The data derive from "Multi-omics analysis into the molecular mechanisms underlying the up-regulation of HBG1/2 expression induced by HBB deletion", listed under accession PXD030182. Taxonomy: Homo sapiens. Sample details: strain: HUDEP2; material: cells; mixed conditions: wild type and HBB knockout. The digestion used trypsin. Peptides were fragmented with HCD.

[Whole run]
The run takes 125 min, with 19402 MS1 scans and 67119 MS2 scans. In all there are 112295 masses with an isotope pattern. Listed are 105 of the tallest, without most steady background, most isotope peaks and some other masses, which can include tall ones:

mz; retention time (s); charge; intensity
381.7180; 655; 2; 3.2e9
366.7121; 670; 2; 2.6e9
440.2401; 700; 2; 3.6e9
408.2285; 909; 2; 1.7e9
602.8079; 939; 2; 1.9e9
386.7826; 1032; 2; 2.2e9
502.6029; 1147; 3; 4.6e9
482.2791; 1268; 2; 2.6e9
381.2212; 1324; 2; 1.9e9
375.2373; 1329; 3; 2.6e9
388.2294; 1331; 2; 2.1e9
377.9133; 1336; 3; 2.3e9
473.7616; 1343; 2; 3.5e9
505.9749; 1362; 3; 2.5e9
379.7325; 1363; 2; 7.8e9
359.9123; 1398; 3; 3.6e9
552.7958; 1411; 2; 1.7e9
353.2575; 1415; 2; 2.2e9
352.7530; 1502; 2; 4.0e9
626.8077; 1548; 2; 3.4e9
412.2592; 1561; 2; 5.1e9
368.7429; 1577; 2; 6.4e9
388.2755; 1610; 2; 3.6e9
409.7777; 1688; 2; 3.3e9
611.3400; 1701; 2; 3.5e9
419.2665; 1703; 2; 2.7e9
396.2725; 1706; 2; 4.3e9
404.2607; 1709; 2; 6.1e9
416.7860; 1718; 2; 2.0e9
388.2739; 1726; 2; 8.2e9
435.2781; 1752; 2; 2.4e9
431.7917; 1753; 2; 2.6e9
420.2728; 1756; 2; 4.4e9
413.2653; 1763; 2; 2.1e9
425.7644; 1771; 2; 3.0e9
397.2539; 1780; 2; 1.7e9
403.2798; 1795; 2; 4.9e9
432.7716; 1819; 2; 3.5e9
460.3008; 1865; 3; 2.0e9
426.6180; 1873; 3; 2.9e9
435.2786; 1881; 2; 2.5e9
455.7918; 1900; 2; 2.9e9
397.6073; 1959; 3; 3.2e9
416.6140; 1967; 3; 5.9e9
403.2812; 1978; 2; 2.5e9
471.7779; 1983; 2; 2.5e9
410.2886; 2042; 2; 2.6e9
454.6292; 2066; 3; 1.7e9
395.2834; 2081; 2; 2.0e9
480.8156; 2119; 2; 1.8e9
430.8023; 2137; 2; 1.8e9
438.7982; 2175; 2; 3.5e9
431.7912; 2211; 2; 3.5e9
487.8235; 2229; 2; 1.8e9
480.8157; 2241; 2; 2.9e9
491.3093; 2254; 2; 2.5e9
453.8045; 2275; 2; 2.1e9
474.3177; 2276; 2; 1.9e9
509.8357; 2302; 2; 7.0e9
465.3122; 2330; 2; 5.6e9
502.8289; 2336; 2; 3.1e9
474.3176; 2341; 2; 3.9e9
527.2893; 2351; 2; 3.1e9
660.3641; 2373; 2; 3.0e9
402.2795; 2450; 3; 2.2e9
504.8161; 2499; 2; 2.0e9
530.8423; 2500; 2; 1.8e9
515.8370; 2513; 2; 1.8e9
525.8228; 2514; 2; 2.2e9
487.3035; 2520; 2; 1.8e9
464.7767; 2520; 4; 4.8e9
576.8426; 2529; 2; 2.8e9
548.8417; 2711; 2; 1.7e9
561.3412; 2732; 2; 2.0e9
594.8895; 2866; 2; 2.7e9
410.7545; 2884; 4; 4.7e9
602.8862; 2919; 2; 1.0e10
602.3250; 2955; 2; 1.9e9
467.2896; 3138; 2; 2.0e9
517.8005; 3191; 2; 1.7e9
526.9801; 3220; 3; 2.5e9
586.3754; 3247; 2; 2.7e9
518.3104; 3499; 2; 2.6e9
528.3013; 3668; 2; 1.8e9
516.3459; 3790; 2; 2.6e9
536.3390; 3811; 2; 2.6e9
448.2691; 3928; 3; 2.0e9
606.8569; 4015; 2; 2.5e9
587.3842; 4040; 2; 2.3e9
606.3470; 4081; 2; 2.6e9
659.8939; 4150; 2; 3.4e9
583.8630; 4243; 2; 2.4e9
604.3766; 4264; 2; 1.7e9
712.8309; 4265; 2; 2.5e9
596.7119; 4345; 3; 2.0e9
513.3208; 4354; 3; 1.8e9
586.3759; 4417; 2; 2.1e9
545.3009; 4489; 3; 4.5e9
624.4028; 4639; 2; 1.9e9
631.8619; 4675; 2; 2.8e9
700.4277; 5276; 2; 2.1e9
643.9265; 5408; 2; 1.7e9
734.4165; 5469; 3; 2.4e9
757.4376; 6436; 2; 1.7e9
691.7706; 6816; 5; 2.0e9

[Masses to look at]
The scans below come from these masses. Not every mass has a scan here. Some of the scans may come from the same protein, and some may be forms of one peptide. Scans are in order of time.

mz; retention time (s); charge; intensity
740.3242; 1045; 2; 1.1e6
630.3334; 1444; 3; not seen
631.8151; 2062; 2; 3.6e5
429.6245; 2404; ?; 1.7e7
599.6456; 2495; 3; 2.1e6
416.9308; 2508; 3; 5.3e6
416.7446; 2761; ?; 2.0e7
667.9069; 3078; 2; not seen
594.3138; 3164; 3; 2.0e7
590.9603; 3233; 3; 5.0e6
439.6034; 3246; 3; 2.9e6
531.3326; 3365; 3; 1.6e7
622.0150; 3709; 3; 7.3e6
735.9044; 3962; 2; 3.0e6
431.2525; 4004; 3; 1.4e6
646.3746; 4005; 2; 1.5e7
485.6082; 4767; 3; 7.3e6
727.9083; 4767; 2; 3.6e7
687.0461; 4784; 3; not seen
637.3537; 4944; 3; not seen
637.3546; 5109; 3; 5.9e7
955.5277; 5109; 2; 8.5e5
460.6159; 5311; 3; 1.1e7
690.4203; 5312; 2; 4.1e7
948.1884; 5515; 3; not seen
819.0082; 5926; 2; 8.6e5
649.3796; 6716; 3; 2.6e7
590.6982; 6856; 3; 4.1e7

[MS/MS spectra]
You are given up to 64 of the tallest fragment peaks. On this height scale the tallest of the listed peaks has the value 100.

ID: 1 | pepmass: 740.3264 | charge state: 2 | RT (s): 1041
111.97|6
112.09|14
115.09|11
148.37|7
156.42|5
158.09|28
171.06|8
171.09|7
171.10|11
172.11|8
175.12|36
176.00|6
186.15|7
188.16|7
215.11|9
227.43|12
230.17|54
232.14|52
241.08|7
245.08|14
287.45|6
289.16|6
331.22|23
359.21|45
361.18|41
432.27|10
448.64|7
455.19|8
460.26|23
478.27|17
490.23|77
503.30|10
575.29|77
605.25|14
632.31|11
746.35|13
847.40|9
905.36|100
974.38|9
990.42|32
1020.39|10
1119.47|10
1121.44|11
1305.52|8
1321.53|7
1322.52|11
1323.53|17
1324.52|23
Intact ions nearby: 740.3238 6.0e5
Peak assignments:
  175.12 y1+
  232.14 y2+
  361.18 y3+
  490.23 y4+
  605.25 y5+
  905.36 y8+
  1020.39 y9+
  1121.44 y10+
  359.21 b1+
  460.26 b2+
  575.29 b3+
  632.31 b4+
  746.35 b5+
  990.42 b7+
  1119.47 b8+
  1305.52 b10+
  158.09 y1-NH3+
  215.11 y2-NH3+
  331.22 a1+
  432.27 a2+
  245.08 internal-ED
  112.09 imm. R-NH3
  230.17 cleaved tag
Potential peptides:
1) (+229.16)-ETN(+0.98)GNEDEEGR, high
Source protein: Probable ATP-dependent RNA helicase DDX23 (DDX23, Q9BUQ8)

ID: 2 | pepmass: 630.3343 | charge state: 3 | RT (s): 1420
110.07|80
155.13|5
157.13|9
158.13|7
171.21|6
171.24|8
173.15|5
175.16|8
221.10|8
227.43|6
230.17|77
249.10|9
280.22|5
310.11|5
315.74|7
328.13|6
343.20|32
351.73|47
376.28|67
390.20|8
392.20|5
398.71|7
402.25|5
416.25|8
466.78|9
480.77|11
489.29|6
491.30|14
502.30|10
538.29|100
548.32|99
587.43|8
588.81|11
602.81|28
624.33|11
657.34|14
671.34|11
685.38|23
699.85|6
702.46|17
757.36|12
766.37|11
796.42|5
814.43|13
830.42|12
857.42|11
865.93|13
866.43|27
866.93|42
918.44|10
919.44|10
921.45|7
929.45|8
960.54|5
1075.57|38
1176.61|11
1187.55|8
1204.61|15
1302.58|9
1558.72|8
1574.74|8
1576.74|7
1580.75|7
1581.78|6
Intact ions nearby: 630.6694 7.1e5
Peak assignments:
  376.28 y1+
  491.30 y2+
  548.32 y3+
  685.38 y4+
  343.20 y4++
  814.43 y5+
  929.45 y6+
  1187.55 y8+
  1302.58 y9+
  587.43 b1+
  702.46 b2+
  351.73 b2++
  416.25 b3++
  960.54 b4+
  480.77 b4++
  1075.57 b5+
  538.29 b5++
  1204.61 b6+
  602.81 b6++
  671.34 b7++
  699.85 b8++
  757.36 b9++
  796.42 y5-H2O+
  398.71 y5-H2O++
  1176.61 a6+
  624.33 p-H2O+++
  310.11 internal-HGD
  110.07 imm. H
  230.17 cleaved tag
Potential peptides:
1) (+229.16)-K(+229.16)DEEDEHGDK(+229.16), high
Source protein: Probable ATP-dependent RNA helicase DDX23 (DDX23, Q9BUQ8)

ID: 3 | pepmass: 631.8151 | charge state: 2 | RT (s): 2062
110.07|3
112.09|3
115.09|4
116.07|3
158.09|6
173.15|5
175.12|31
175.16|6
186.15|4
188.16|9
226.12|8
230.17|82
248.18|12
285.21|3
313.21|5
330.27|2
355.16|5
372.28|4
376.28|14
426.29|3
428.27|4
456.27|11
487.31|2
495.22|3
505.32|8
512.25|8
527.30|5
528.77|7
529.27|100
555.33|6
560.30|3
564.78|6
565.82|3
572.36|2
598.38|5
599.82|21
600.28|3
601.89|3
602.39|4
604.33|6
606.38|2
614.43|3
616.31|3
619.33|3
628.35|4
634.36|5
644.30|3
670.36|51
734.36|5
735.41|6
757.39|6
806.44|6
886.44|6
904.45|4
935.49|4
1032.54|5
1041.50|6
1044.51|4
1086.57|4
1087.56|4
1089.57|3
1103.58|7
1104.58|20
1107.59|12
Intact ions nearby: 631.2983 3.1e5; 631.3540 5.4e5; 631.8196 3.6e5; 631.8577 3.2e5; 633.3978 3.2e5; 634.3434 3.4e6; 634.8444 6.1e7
Peak assignments:
  175.12 y1+
  529.27 y4+
  644.30 y5+
  886.44 y7+
  619.33 b3+
  734.36 b4+
  158.09 y1-NH3+
  512.25 y4-NH3+
  426.29 b2-CH4SO+
  555.33 b3-CH4SO+
  670.36 b4-CH4SO+
  599.82 p-CH4SO++
  355.16 internal-PQE
  112.09 imm. R-NH3
  230.17 cleaved tag
Potential peptides:
1) (+229.16)-M(+15.99)LEDPQER, fairly high
Source protein: Probable ATP-dependent RNA helicase DDX23 (DDX23, Q9BUQ8)

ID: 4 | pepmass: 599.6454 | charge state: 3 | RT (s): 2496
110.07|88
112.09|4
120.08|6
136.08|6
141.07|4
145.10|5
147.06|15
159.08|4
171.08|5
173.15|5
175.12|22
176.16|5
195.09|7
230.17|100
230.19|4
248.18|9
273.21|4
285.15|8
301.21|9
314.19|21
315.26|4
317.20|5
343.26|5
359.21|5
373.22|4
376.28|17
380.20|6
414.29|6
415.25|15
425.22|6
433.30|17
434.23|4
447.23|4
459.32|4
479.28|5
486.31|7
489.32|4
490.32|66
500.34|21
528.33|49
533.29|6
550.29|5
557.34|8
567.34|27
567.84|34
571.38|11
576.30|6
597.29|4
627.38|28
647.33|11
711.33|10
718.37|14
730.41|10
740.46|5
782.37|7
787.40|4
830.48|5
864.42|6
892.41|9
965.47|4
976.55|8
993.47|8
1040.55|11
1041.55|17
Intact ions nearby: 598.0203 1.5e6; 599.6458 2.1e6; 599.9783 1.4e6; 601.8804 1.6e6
Peak assignments:
  376.28 y1+
  433.30 y2+
  490.32 y3+
  627.38 y4+
  314.19 y4++
  740.46 y5+
  434.23 b2+
  597.29 b3+
  711.33 b4+
  782.37 b5+
  533.29 b3-CH4SO+
  718.37 b5-CH4SO+
  892.41 b6-CH4SO+
  993.47 b7-CH4SO+
  110.07 imm. H
  136.08 imm. Y
  230.17 cleaved tag
Potential peptides:
1) [+229.1629]-M[+15.9949]GYNAC[+71.0371]TLHGGK[+229.1629], fairly high
Source protein: Probable ATP-dependent RNA helicase DDX23 (DDX23, Q9BUQ8)

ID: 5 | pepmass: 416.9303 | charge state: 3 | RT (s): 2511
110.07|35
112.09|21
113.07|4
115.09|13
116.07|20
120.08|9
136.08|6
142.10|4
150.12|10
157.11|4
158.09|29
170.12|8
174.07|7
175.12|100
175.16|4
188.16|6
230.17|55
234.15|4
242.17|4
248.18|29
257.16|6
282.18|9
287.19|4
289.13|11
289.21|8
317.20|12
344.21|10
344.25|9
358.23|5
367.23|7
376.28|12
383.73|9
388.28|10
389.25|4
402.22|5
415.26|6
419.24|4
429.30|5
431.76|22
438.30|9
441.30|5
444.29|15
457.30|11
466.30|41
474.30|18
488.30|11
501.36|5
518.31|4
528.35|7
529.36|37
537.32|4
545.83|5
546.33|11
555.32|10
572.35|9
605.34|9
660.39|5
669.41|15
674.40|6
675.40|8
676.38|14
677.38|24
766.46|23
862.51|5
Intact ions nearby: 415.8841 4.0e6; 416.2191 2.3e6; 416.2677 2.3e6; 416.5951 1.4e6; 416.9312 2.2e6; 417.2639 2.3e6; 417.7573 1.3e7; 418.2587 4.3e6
Peak assignments:
  175.12 y1+
  444.29 y4+
  572.35 y5+
  669.41 y6+
  766.46 y7+
  383.73 y7++
  242.17 b2++
  862.51 b6+
  431.76 b6++
  488.30 b7++
  157.11 y1-H2O+
  158.09 y1-NH3+
  257.16 y2-NH3+
  555.32 y5-NH3+
  466.30 b2-NH3+
  282.18 b3-NH3++
  112.09 imm. R-NH3
  230.17 cleaved tag
Potential peptides:
1) (+229.16)-PRPPQGLVR, high
Source protein: Mannosyl-oligosaccharide glucosidase (MOGS, Q13724)

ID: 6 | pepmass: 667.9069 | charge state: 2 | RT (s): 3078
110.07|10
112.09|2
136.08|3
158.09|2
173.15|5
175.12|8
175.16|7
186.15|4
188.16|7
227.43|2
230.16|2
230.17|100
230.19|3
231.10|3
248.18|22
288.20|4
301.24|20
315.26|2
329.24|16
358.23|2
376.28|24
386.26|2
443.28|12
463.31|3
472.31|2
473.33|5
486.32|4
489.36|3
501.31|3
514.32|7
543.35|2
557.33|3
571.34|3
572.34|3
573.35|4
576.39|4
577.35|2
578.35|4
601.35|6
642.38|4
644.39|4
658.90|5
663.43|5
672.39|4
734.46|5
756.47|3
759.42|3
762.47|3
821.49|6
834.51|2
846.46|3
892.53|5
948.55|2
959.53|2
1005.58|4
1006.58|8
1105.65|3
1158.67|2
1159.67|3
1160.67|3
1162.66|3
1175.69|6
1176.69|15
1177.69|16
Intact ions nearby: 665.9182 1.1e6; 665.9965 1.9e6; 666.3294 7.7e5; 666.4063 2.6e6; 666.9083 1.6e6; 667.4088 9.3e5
Peak assignments:
  376.28 y1+
  489.36 y2+
  576.39 y3+
  663.43 y4+
  734.46 y5+
  821.49 y6+
  892.53 y7+
  1006.58 y8+
  329.24 b1+
  443.28 b2+
  514.32 b3+
  601.35 b4+
  672.39 b5+
  759.42 b6+
  846.46 b7+
  959.53 b8+
  301.24 a1+
  486.32 a3+
  573.35 a4+
  658.90 p-H2O++
  230.17 cleaved tag
Potential peptides:
1) (+229.16)-VNASASSLK(+229.16), high
Source protein: Fascin (FSCN1, Q16658)

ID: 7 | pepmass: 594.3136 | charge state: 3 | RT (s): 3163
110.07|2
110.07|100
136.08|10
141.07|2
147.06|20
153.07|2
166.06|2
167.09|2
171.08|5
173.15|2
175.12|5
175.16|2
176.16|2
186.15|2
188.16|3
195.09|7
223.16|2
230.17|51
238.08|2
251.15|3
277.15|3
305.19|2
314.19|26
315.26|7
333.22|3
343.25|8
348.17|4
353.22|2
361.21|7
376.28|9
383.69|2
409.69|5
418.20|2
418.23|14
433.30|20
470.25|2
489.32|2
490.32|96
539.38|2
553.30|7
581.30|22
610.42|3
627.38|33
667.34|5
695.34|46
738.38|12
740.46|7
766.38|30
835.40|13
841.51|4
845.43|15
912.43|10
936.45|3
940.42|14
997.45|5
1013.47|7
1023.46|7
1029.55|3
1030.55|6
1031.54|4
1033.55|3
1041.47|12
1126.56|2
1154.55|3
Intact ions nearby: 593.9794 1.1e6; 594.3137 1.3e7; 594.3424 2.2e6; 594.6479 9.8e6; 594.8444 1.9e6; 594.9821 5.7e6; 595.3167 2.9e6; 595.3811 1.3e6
Against scan 4, the neutral mass is about 16.00 Da lighter. The peaks in common include scan 4's y1+, y2+, y3+, y4+, y4++ and y5+. Moved by the same mass: that scan's b2+ to 418.23, b3+ to 581.30, b4+ to 695.34, b5+ to 766.38.
Peak assignments:
  376.28 y1+
  433.30 y2+
  490.32 y3+
  627.38 y4+
  314.19 y4++
  740.46 y5+
  841.51 y6+
  361.21 b1+
  418.23 b2+
  581.30 b3+
  695.34 b4+
  766.38 b5+
  940.42 b6+
  1041.47 b7+
  1154.55 b8+
  1023.46 b7-H2O+
  333.22 a1+
  553.30 a3+
  667.34 a4+
  738.38 a5+
  912.43 a6+
  1013.47 a7+
  1126.56 a8+
  167.09 internal-HG-CO
  195.09 internal-HG
  223.16 internal-LH-CO
  251.15 internal-LH
  110.07 imm. H
  136.08 imm. Y
  230.17 cleaved tag
Potential peptides:
1) [+229.1629]-MGYNAC[+71.0371]TLHGGK[+229.1629], fairly high
Source protein: Probable ATP-dependent RNA helicase DDX23 (DDX23, Q9BUQ8)

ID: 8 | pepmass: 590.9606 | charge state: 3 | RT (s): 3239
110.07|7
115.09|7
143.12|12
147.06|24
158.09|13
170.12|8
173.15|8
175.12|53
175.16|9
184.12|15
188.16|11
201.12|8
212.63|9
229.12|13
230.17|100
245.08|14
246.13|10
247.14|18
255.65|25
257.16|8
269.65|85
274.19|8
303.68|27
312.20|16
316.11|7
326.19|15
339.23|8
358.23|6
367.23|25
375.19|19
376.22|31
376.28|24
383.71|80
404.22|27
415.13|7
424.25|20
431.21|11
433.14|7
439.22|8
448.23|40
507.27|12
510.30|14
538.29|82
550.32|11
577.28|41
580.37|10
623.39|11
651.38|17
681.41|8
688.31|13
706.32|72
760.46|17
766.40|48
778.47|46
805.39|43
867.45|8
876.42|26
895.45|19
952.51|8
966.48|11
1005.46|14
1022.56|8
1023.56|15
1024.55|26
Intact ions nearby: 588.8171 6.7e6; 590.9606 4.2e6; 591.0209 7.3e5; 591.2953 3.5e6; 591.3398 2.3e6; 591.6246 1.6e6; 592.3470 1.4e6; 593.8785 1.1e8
Peak assignments:
  175.12 y1+
  274.19 y2+
  448.23 y3+
  577.28 y4+
  706.32 y5+
  805.39 y6+
  876.42 y7+
  1005.46 y8+
  367.23 b1+
  184.12 b1++
  424.25 b2+
  212.63 b2++
  538.29 b3+
  269.65 b3++
  651.38 b4+
  326.19 b4++
  766.40 b5+
  383.71 b5++
  895.45 b6+
  966.48 b7+
  158.09 y1-NH3+
  257.16 y2-NH3+
  431.21 y3-NH3+
  688.31 y5-H2O+
  375.19 b5-NH3++
  439.22 b6-H2O++
  339.23 a1+
  510.30 a3+
  623.39 a4+
  867.45 a6+
  201.12 internal-LD-CO
  229.12 internal-LD
  245.08 internal-DE
  316.11 internal-DEA
  415.13 internal-EEC[+71.0371]-H2O
  433.14 internal-EEC[+71.0371]
  110.07 imm. H
  230.17 cleaved tag
Potential peptides:
1) [+229.1629]-HGNLDEAVEEC[+71.0371]VR, fairly high
Source protein: E3 ubiquitin-protein ligase RNF31 (RNF31, Q96EP0)

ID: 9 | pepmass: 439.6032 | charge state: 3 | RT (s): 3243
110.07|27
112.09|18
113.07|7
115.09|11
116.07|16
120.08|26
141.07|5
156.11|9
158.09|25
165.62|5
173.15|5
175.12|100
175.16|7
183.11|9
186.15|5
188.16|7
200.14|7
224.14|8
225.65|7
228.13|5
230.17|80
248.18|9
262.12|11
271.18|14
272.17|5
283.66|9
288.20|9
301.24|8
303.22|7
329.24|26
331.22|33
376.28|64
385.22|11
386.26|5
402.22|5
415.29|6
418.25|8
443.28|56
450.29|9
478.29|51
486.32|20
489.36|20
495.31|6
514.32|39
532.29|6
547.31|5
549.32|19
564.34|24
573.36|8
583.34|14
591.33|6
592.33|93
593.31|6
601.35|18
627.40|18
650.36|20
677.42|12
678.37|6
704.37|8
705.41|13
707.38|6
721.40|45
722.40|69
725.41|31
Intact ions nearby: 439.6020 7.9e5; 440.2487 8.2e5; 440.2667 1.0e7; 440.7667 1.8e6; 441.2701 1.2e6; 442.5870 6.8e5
Peak assignments:
  376.28 y1+
  489.36 y2+
  329.24 b1+
  443.28 b2+
  514.32 b3+
  601.35 b4+
  627.40 y4-H2O+
  583.34 b4-H2O+
  301.24 a1+
  415.29 a2+
  486.32 a3+
  573.36 a4+
  230.17 cleaved tag
Potential peptides:
1) (+229.16)-VNASAS(-18.01)SLK(+229.16), low
2) (+229.16)-VNASASS(-18.01)LK(+229.16), low
Too few site-determining ions to place the modification firmly.
Source protein: Fascin (FSCN1, Q16658)

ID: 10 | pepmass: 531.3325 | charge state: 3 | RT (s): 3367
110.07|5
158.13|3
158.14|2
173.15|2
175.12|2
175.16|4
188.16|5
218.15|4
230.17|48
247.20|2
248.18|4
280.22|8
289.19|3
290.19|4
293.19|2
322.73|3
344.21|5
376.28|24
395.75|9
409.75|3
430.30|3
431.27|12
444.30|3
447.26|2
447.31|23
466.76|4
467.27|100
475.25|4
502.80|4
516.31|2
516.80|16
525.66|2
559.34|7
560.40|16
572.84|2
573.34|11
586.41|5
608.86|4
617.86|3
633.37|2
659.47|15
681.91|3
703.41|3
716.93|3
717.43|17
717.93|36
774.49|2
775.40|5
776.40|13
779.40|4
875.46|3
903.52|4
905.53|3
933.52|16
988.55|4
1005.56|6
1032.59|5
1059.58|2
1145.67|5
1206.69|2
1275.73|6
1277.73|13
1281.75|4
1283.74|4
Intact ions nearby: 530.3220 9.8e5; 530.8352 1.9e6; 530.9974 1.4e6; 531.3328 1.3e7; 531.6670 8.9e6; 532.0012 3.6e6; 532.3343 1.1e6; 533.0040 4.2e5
Peak assignments:
  376.28 y1+
  447.31 y2+
  560.40 y3+
  659.47 y4+
  774.49 y5+
  1005.56 y7+
  322.73 b2++
  409.75 b3++
  933.52 b4+
  467.27 b4++
  1032.59 b5+
  516.80 b5++
  1145.67 b6+
  573.34 b6++
  608.86 b7++
  905.53 a4+
  525.66 p-NH3+++
  230.17 cleaved tag
Potential peptides:
1) [+229.1629]-K[+229.1629]GC[+71.0371]DVLAK[+229.1629], fairly high
Source protein: Probable ATP-dependent RNA helicase DDX23 (DDX23, Q9BUQ8)

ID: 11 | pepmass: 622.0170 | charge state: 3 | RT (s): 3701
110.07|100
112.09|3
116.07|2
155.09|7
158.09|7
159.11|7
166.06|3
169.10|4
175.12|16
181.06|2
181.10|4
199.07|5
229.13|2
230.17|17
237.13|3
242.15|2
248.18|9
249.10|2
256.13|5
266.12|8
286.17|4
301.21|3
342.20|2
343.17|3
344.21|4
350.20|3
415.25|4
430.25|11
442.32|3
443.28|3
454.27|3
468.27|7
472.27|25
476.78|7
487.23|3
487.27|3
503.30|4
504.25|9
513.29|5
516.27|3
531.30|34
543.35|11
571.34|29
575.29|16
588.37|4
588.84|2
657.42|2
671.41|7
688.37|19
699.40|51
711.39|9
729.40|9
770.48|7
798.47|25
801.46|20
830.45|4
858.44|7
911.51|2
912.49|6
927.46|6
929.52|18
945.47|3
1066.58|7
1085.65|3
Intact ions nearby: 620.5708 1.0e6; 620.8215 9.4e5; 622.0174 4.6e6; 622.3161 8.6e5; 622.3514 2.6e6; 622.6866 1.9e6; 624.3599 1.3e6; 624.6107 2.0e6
Peak assignments:
  175.12 y1+
  504.25 y6+
  575.29 y7+
  688.37 y8+
  801.46 y9+
  929.52 y10+
  1066.58 y11+
  344.21 b2+
  415.25 b3+
  472.27 b4+
  571.34 b5+
  699.40 b6+
  798.47 b7+
  468.27 b8++
  588.84 b10++
  158.09 y1-NH3+
  229.13 y2-NH3+
  343.17 y4-NH3+
  487.23 y6-NH3+
  911.51 y10-H2O+
  912.49 y10-NH3+
  543.35 a5+
  671.41 a6+
  770.48 a7+
  237.13 internal-VH
  242.15 internal-QL
  266.12 internal-HQ
  110.07 imm. H
  112.09 imm. R-NH3
  230.17 cleaved tag
Potential peptides:
1) (+229.16)-GGAGVQVHQLLAGSGGAR, high
Source protein: E3 ISG15--protein ligase HERC5 (HERC5, Q9UII4)

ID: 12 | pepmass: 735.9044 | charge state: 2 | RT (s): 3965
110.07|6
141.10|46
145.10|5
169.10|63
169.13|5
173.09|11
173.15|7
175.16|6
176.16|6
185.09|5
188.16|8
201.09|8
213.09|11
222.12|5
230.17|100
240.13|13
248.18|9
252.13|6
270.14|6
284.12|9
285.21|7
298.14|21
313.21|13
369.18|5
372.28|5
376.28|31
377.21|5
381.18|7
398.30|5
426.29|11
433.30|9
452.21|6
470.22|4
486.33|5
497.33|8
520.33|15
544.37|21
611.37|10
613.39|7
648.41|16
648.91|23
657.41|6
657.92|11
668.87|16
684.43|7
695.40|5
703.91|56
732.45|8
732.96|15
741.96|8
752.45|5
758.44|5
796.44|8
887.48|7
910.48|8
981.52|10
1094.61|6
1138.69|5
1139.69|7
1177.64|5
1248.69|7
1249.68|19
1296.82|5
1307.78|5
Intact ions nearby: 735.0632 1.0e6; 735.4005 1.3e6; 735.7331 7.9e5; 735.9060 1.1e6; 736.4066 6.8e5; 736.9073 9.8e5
Peak assignments:
  376.28 y1+
  433.30 y2+
  520.33 y3+
  796.44 y5+
  910.48 y6+
  981.52 y7+
  1094.61 y8+
  377.21 b1+
  426.29 b2-CH4SO+
  497.33 b3-CH4SO+
  611.37 b4-CH4SO+
  758.44 b5-CH4SO+
  887.48 b6-CH4SO+
  703.91 p-CH4SO++
  230.17 cleaved tag
Potential peptides:
1) (+229.16)-M(+15.99)LANFESGK(+229.16), fairly high
Source protein: Probable ATP-dependent RNA helicase DDX23 (DDX23, Q9BUQ8)

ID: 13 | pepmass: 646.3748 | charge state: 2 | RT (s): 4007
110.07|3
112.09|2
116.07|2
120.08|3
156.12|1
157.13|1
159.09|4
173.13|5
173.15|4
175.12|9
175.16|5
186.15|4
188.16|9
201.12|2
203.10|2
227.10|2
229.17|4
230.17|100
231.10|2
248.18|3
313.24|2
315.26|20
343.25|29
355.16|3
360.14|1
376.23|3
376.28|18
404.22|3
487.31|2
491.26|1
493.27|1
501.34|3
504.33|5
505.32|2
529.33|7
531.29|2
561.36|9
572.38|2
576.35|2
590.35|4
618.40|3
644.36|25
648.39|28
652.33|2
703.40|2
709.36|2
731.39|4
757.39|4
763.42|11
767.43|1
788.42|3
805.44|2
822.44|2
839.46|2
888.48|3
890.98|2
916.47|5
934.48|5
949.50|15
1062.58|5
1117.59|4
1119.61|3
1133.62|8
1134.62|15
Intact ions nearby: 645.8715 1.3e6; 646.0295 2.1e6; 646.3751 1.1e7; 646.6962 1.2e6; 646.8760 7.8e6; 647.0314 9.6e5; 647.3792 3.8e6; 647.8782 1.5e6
Peak assignments:
  376.28 y1+
  504.33 y2+
  561.36 y3+
  648.39 y4+
  763.42 y5+
  949.50 y6+
  343.25 b1+
  529.33 b2+
  644.36 b3+
  731.39 b4+
  788.42 b5+
  916.47 b6+
  487.31 y2-NH3+
  315.26 a1+
  501.34 a2+
  703.40 a4+
  888.48 a6+
  159.09 imm. W
  230.17 cleaved tag
Potential peptides:
1) (+229.16)-LWDSGQK(+229.16), high
Source protein: Nucleus accumbens-associated protein 1 (NACC1, Q96RE7)

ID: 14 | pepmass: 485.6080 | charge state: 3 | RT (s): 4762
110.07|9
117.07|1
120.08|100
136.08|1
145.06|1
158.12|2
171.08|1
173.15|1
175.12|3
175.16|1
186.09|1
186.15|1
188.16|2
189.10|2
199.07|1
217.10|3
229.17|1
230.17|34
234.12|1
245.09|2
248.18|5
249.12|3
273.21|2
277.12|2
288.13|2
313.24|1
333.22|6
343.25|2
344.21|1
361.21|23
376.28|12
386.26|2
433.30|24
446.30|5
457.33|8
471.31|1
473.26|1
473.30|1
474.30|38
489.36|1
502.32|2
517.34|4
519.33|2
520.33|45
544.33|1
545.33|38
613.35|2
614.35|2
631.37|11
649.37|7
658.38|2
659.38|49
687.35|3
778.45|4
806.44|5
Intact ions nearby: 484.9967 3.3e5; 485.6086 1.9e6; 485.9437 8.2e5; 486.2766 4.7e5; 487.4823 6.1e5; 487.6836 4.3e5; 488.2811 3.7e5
Against scan 12, the neutral mass is about 15.99 Da lighter. The peaks in common include scan 12's y1+, y2+ and y3+. Shifted by that mass: scan 12's b1+ to 361.21.
Peak assignments:
  376.28 y1+
  433.30 y2+
  520.33 y3+
  649.37 y4+
  361.21 b1+
  474.30 b2+
  545.33 b3+
  659.38 b4+
  806.44 b5+
  502.32 y3-H2O+
  333.22 a1+
  446.30 a2+
  517.34 a3+
  778.45 a5+
  117.07 internal-SG-CO
  145.06 internal-SG
  186.09 internal-AN
  249.12 internal-FE-CO
  277.12 internal-FE
  120.08 imm. F
  230.17 cleaved tag
Potential peptides:
1) (+229.16)-MLANFESGK(+229.16), high
Source protein: Probable ATP-dependent RNA helicase DDX23 (DDX23, Q9BUQ8)

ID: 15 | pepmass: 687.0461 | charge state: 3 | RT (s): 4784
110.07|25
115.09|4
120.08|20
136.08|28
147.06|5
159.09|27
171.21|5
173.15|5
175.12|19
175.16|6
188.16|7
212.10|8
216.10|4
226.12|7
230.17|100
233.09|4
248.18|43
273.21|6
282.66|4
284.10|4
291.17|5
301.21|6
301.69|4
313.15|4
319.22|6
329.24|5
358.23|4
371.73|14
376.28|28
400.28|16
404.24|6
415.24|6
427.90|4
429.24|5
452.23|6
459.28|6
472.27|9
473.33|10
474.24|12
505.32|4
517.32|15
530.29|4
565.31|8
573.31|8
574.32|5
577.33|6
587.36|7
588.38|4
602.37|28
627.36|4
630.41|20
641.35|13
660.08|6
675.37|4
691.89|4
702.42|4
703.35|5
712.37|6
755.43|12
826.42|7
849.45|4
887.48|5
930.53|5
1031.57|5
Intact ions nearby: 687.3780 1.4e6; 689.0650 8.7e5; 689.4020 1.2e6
Peak assignments:
  376.28 y1+
  505.32 y2+
  602.37 y3+
  301.69 y3++
  565.31 y8++
  404.24 b2+
  517.32 b3+
  630.41 b4+
  930.53 b6+
  1031.57 b7+
  313.15 internal-NTP
  159.09 imm. W
  230.17 cleaved tag
Potential peptides:
1) (+229.16)-SSILWNTPNSQPEK(+229.16), high
Source protein: Zinc finger and BTB domain-containing protein 44 (ZBTB44, Q8NCP5)

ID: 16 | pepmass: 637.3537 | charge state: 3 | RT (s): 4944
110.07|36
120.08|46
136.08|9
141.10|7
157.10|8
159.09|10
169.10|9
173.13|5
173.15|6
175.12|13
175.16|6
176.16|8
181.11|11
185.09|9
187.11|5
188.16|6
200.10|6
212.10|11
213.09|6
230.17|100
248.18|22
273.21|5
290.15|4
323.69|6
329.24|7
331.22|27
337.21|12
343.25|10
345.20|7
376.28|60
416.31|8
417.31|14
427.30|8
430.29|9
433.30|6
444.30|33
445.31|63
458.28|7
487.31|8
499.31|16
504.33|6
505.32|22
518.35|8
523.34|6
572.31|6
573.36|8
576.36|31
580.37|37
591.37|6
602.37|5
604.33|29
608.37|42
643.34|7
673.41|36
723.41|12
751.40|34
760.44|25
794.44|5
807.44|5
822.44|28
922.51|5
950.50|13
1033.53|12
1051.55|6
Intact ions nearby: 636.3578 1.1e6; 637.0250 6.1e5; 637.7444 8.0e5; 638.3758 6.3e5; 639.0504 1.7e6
Peak assignments:
  376.28 y1+
  505.32 y2+
  576.36 y3+
  673.41 y4+
  337.21 y4++
  760.44 y5+
  343.25 b1+
  430.29 b2+
  604.33 b3+
  751.40 b4+
  822.44 b5+
  950.50 b6+
  1051.55 b7+
  487.31 y2-H2O+
  1033.53 b7-H2O+
  723.41 a4+
  794.44 a5+
  120.08 imm. F
  230.17 cleaved tag
Potential peptides:
1) [+229.1629]-LSC[+71.0371]FAQTVSPAEK[+229.1629], fairly high
Source protein: Fascin (FSCN1, Q16658)

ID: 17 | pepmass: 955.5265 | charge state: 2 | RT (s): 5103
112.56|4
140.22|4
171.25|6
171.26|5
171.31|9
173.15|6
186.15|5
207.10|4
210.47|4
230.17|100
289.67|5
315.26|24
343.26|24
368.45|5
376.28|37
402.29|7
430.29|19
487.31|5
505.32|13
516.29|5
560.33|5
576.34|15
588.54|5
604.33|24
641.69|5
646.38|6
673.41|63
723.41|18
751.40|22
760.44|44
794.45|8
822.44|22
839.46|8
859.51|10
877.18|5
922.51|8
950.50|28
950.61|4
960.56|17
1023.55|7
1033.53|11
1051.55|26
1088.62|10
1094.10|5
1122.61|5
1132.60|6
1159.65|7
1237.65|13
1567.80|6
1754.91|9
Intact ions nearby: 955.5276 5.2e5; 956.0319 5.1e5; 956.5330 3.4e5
Same neutral mass as scan 16, at another charge, but 3 min later. Recurring here: that scan's b4+, b5+, b6+, b7+, y1+, y2+, y4+ and y5+.
Peak assignments:
  376.28 y1+
  505.32 y2+
  673.41 y4+
  760.44 y5+
  859.51 y6+
  960.56 y7+
  1088.62 y8+
  1159.65 y9+
  1567.80 y12+
  343.26 b1+
  430.29 b2+
  604.33 b3+
  751.40 b4+
  822.44 b5+
  950.50 b6+
  1051.55 b7+
  1237.65 b9+
  487.31 y2-H2O+
  1033.53 b7-H2O+
  1132.60 b8-H2O+
  315.26 a1+
  402.29 a2+
  576.34 a3+
  723.41 a4+
  794.45 a5+
  922.51 a6+
  1023.55 a7+
  230.17 cleaved tag
Potential peptides:
1) [+229.1629]-LSC[+71.0371]FAQTVSPAEK[+229.1629], fairly high
Source protein: Fascin (FSCN1, Q16658)

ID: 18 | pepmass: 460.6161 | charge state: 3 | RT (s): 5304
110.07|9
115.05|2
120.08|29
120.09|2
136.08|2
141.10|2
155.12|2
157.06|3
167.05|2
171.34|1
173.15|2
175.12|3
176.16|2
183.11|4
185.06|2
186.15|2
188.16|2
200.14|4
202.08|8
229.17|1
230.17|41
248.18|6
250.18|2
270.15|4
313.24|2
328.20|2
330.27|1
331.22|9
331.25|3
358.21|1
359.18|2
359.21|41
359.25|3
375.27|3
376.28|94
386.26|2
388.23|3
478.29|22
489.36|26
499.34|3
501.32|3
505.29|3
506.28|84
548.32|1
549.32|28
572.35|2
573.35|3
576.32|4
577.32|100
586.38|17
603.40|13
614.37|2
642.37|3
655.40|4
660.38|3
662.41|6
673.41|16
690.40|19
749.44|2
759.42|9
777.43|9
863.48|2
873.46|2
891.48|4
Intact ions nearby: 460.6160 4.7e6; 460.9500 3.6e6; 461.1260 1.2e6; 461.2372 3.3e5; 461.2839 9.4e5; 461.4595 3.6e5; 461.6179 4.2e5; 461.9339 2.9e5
Peak assignments:
  376.28 y1+
  489.36 y2+
  603.40 y3+
  359.21 b1+
  506.28 b2+
  577.32 b3+
  690.40 b4+
  777.43 b5+
  891.48 b6+
  359.25 y1-NH3+
  586.38 y3-NH3+
  673.41 y4-NH3+
  759.42 b5-H2O+
  873.46 b6-H2O+
  331.22 a1+
  478.29 a2+
  549.32 a3+
  662.41 a4+
  749.44 a5+
  863.48 a6+
  202.08 internal-SN
  120.08 imm. F
  230.17 cleaved tag
Potential peptides:
1) (+229.16)-EFALSNLK(+229.16), high
Source protein: Probable ATP-dependent RNA helicase DDX23 (DDX23, Q9BUQ8)

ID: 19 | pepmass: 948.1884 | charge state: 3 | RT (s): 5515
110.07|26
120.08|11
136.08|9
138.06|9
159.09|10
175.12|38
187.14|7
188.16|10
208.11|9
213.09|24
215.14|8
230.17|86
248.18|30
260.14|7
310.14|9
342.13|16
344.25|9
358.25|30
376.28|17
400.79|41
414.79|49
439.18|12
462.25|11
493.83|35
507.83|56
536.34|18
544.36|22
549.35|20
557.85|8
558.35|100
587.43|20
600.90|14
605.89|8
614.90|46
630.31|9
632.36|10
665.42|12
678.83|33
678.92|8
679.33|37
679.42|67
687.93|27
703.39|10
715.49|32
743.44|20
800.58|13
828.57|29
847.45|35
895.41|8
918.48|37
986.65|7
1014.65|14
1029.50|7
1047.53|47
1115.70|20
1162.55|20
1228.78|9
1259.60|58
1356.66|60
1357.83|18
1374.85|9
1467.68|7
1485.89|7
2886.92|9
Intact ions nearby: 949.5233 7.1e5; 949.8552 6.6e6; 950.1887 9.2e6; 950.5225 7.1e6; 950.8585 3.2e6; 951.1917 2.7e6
Peak assignments:
  175.12 y1+
  462.25 y3+
  632.36 y5+
  703.39 y6+
  847.45 y8+
  918.48 y9+
  1047.53 y10+
  1162.55 y11+
  1259.60 y12+
  630.31 y12++
  1356.66 y13+
  678.83 y13++
  587.43 b1+
  715.49 b2+
  358.25 b2++
  828.57 b3+
  414.79 b3++
  1014.65 b4+
  507.83 b4++
  1115.70 b5+
  558.35 b5++
  1228.78 b6+
  614.90 b6++
  1357.83 b7+
  679.42 b7++
  1485.89 b8+
  743.44 b8++
  1467.68 y14-NH3+
  549.35 b5-H2O++
  605.89 b6-H2O++
  800.58 a3+
  986.65 a4+
  187.14 internal-TL-CO
  213.09 internal-PD
  215.14 internal-TL
  310.14 internal-PPD
  342.13 internal-PDE
  439.18 internal-PPDE
  159.09 imm. W
  230.17 cleaved tag
  679.33 y13++ 13C
Potential peptides:
1) [+229.1629]-K[+229.1629]QIWTLEQPPDEAGSAAVC[+71.0371]LR selected as M+1, fairly high
Source protein: Fascin (FSCN1, Q16658)

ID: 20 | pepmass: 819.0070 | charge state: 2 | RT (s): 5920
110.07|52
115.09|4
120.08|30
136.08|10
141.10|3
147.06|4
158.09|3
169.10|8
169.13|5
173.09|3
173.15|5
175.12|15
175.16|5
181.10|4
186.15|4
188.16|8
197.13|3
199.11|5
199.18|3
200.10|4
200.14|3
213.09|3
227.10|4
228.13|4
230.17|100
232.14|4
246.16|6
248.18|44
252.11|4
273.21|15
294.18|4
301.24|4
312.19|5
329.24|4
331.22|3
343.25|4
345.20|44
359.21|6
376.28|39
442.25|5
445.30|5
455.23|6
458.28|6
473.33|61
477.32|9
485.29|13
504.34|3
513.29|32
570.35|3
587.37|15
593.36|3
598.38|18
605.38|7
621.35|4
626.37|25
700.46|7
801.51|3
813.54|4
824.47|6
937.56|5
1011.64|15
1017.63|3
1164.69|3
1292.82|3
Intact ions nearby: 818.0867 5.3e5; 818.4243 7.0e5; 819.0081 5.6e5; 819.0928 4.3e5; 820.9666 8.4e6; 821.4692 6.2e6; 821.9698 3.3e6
Peak assignments:
  376.28 y1+
  473.33 y2+
  587.37 y3+
  700.46 y4+
  813.54 y5+
  1011.64 y7+
  1292.82 y10+
  345.20 b1+
  442.25 b2+
  513.29 b3+
  626.37 b4+
  824.47 b6+
  937.56 b7+
  1164.69 b9+
  570.35 y3-NH3+
  485.29 a3+
  598.38 a4+
  141.10 internal-PA-CO
  169.10 internal-PA
  181.10 internal-PT-H2O
  199.11 internal-PT
  200.14 internal-LN-CO
  228.13 internal-LN
  294.18 internal-LPT-H2O
  312.19 internal-LPT
  230.17 cleaved tag
Potential peptides:
1) (+229.16)-DPALPTLLNPK(+229.16), high
Source protein: Mannosyl-oligosaccharide glucosidase (MOGS, Q13724)

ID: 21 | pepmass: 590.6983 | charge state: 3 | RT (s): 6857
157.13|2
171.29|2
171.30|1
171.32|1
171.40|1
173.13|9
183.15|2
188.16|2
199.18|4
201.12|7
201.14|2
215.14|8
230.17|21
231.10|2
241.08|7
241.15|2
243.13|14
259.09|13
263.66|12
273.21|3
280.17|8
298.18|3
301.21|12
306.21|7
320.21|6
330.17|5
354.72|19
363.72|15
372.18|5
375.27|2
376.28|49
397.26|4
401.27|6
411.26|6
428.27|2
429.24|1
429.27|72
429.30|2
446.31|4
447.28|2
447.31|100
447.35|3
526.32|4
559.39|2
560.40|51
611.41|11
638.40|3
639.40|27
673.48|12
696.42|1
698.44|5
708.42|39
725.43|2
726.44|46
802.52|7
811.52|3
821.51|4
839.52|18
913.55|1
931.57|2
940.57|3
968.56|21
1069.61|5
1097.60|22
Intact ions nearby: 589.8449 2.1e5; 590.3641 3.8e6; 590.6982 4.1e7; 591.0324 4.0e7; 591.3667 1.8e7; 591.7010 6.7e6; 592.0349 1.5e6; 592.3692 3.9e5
Peak assignments:
  376.28 y1+
  447.31 y2+
  560.40 y3+
  673.48 y4+
  802.52 y5+
  931.57 y6+
  301.21 b1+
  429.27 b2+
  526.32 b3+
  639.40 b4+
  726.44 b5+
  839.52 b6+
  968.56 b7+
  1097.60 b8+
  913.55 y6-H2O+
  411.26 b2-H2O+
  708.42 b5-H2O+
  821.51 b6-H2O+
  273.21 a1+
  401.27 a2+
  611.41 a4+
  698.44 a5+
  811.52 a6+
  940.57 a7+
  1069.61 a8+
  173.13 internal-LS-CO
  201.12 internal-LS
  215.14 internal-LE-CO
  231.10 internal-EE-CO
  241.08 internal-EE-H2O
  243.13 internal-LE
  259.09 internal-EE
  280.17 internal-PLS-H2O
  298.18 internal-PLS
  330.17 internal-SLE
  372.18 internal-LEE
  230.17 cleaved tag
Potential peptides:
1) (+229.16)-AQPLSLEELLAK(+229.16), high
Source protein: Probable ATP-dependent RNA helicase DDX23 (DDX23, Q9BUQ8)

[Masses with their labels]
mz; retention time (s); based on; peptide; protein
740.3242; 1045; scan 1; (+229.16)-ETN(+0.98)GNEDEEGR; DDX23
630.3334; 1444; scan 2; (+229.16)-K(+229.16)DEEDEHGDK(+229.16); DDX23
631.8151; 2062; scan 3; (+229.16)-M(+15.99)LEDPQER; DDX23
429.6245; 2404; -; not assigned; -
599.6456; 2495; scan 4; [+229.1629]-M[+15.9949]GYNAC[+71.0371]TLHGGK[+229.1629]; DDX23
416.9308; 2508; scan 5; (+229.16)-PRPPQGLVR; MOGS
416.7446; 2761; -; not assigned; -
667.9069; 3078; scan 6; (+229.16)-VNASASSLK(+229.16); FSCN1
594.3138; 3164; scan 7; [+229.1629]-MGYNAC[+71.0371]TLHGGK[+229.1629]; DDX23
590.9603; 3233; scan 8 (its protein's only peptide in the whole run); [+229.1629]-HGNLDEAVEEC[+71.0371]VR; RNF31 (rests on one peptide)
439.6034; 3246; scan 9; (+229.16)-VNASAS(-18.01)SLK(+229.16) (site uncertain); FSCN1
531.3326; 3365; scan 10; [+229.1629]-K[+229.1629]GC[+71.0371]DVLAK[+229.1629]; DDX23
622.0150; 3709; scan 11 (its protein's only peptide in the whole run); (+229.16)-GGAGVQVHQLLAGSGGAR; HERC5 (rests on one peptide)
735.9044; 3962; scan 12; (+229.16)-M(+15.99)LANFESGK(+229.16); DDX23
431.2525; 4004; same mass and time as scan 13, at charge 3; (+229.16)-LWDSGQK(+229.16); NACC1
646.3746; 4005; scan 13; (+229.16)-LWDSGQK(+229.16); NACC1
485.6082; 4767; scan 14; (+229.16)-MLANFESGK(+229.16); DDX23
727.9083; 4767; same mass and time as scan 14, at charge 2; (+229.16)-MLANFESGK(+229.16); DDX23
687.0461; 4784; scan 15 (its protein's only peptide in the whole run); (+229.16)-SSILWNTPNSQPEK(+229.16); ZBTB44 (rests on one peptide)
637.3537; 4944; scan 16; [+229.1629]-LSC[+71.0371]FAQTVSPAEK[+229.1629]; FSCN1
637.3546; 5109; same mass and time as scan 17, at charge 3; [+229.1629]-LSC[+71.0371]FAQTVSPAEK[+229.1629]; FSCN1
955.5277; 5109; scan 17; [+229.1629]-LSC[+71.0371]FAQTVSPAEK[+229.1629]; FSCN1
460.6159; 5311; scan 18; (+229.16)-EFALSNLK(+229.16); DDX23
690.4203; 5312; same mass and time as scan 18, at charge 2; (+229.16)-EFALSNLK(+229.16); DDX23
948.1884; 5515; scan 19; [+229.1629]-K[+229.1629]QIWTLEQPPDEAGSAAVC[+71.0371]LR selected as M+1; FSCN1
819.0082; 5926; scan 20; (+229.16)-DPALPTLLNPK(+229.16); MOGS
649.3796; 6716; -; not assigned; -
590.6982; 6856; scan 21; (+229.16)-AQPLSLEELLAK(+229.16); DDX23

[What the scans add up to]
- Scans 1, 2, 3, 4, 7, 10, 12, 14, 18 and 21: 8 peptides of Probable ATP-dependent RNA helicase DDX23 (DDX23, Q9BUQ8). These scans cover residues 126-135, 139-150, 205-212, 224-234, 588-596, 675-682, 687-698 and 704-711 of its 820 residues.
- Scans 5 and 20: 2 peptides of Mannosyl-oligosaccharide glucosidase (MOGS, Q13724). These scans cover residues 566-576 and 666-674 of its 837 residues.
- Scans 6, 9, 16, 17 and 19: 3 peptides of Fascin (FSCN1, Q16658). These scans cover residues 33-41, 43-63 and 119-131 of its 493 residues.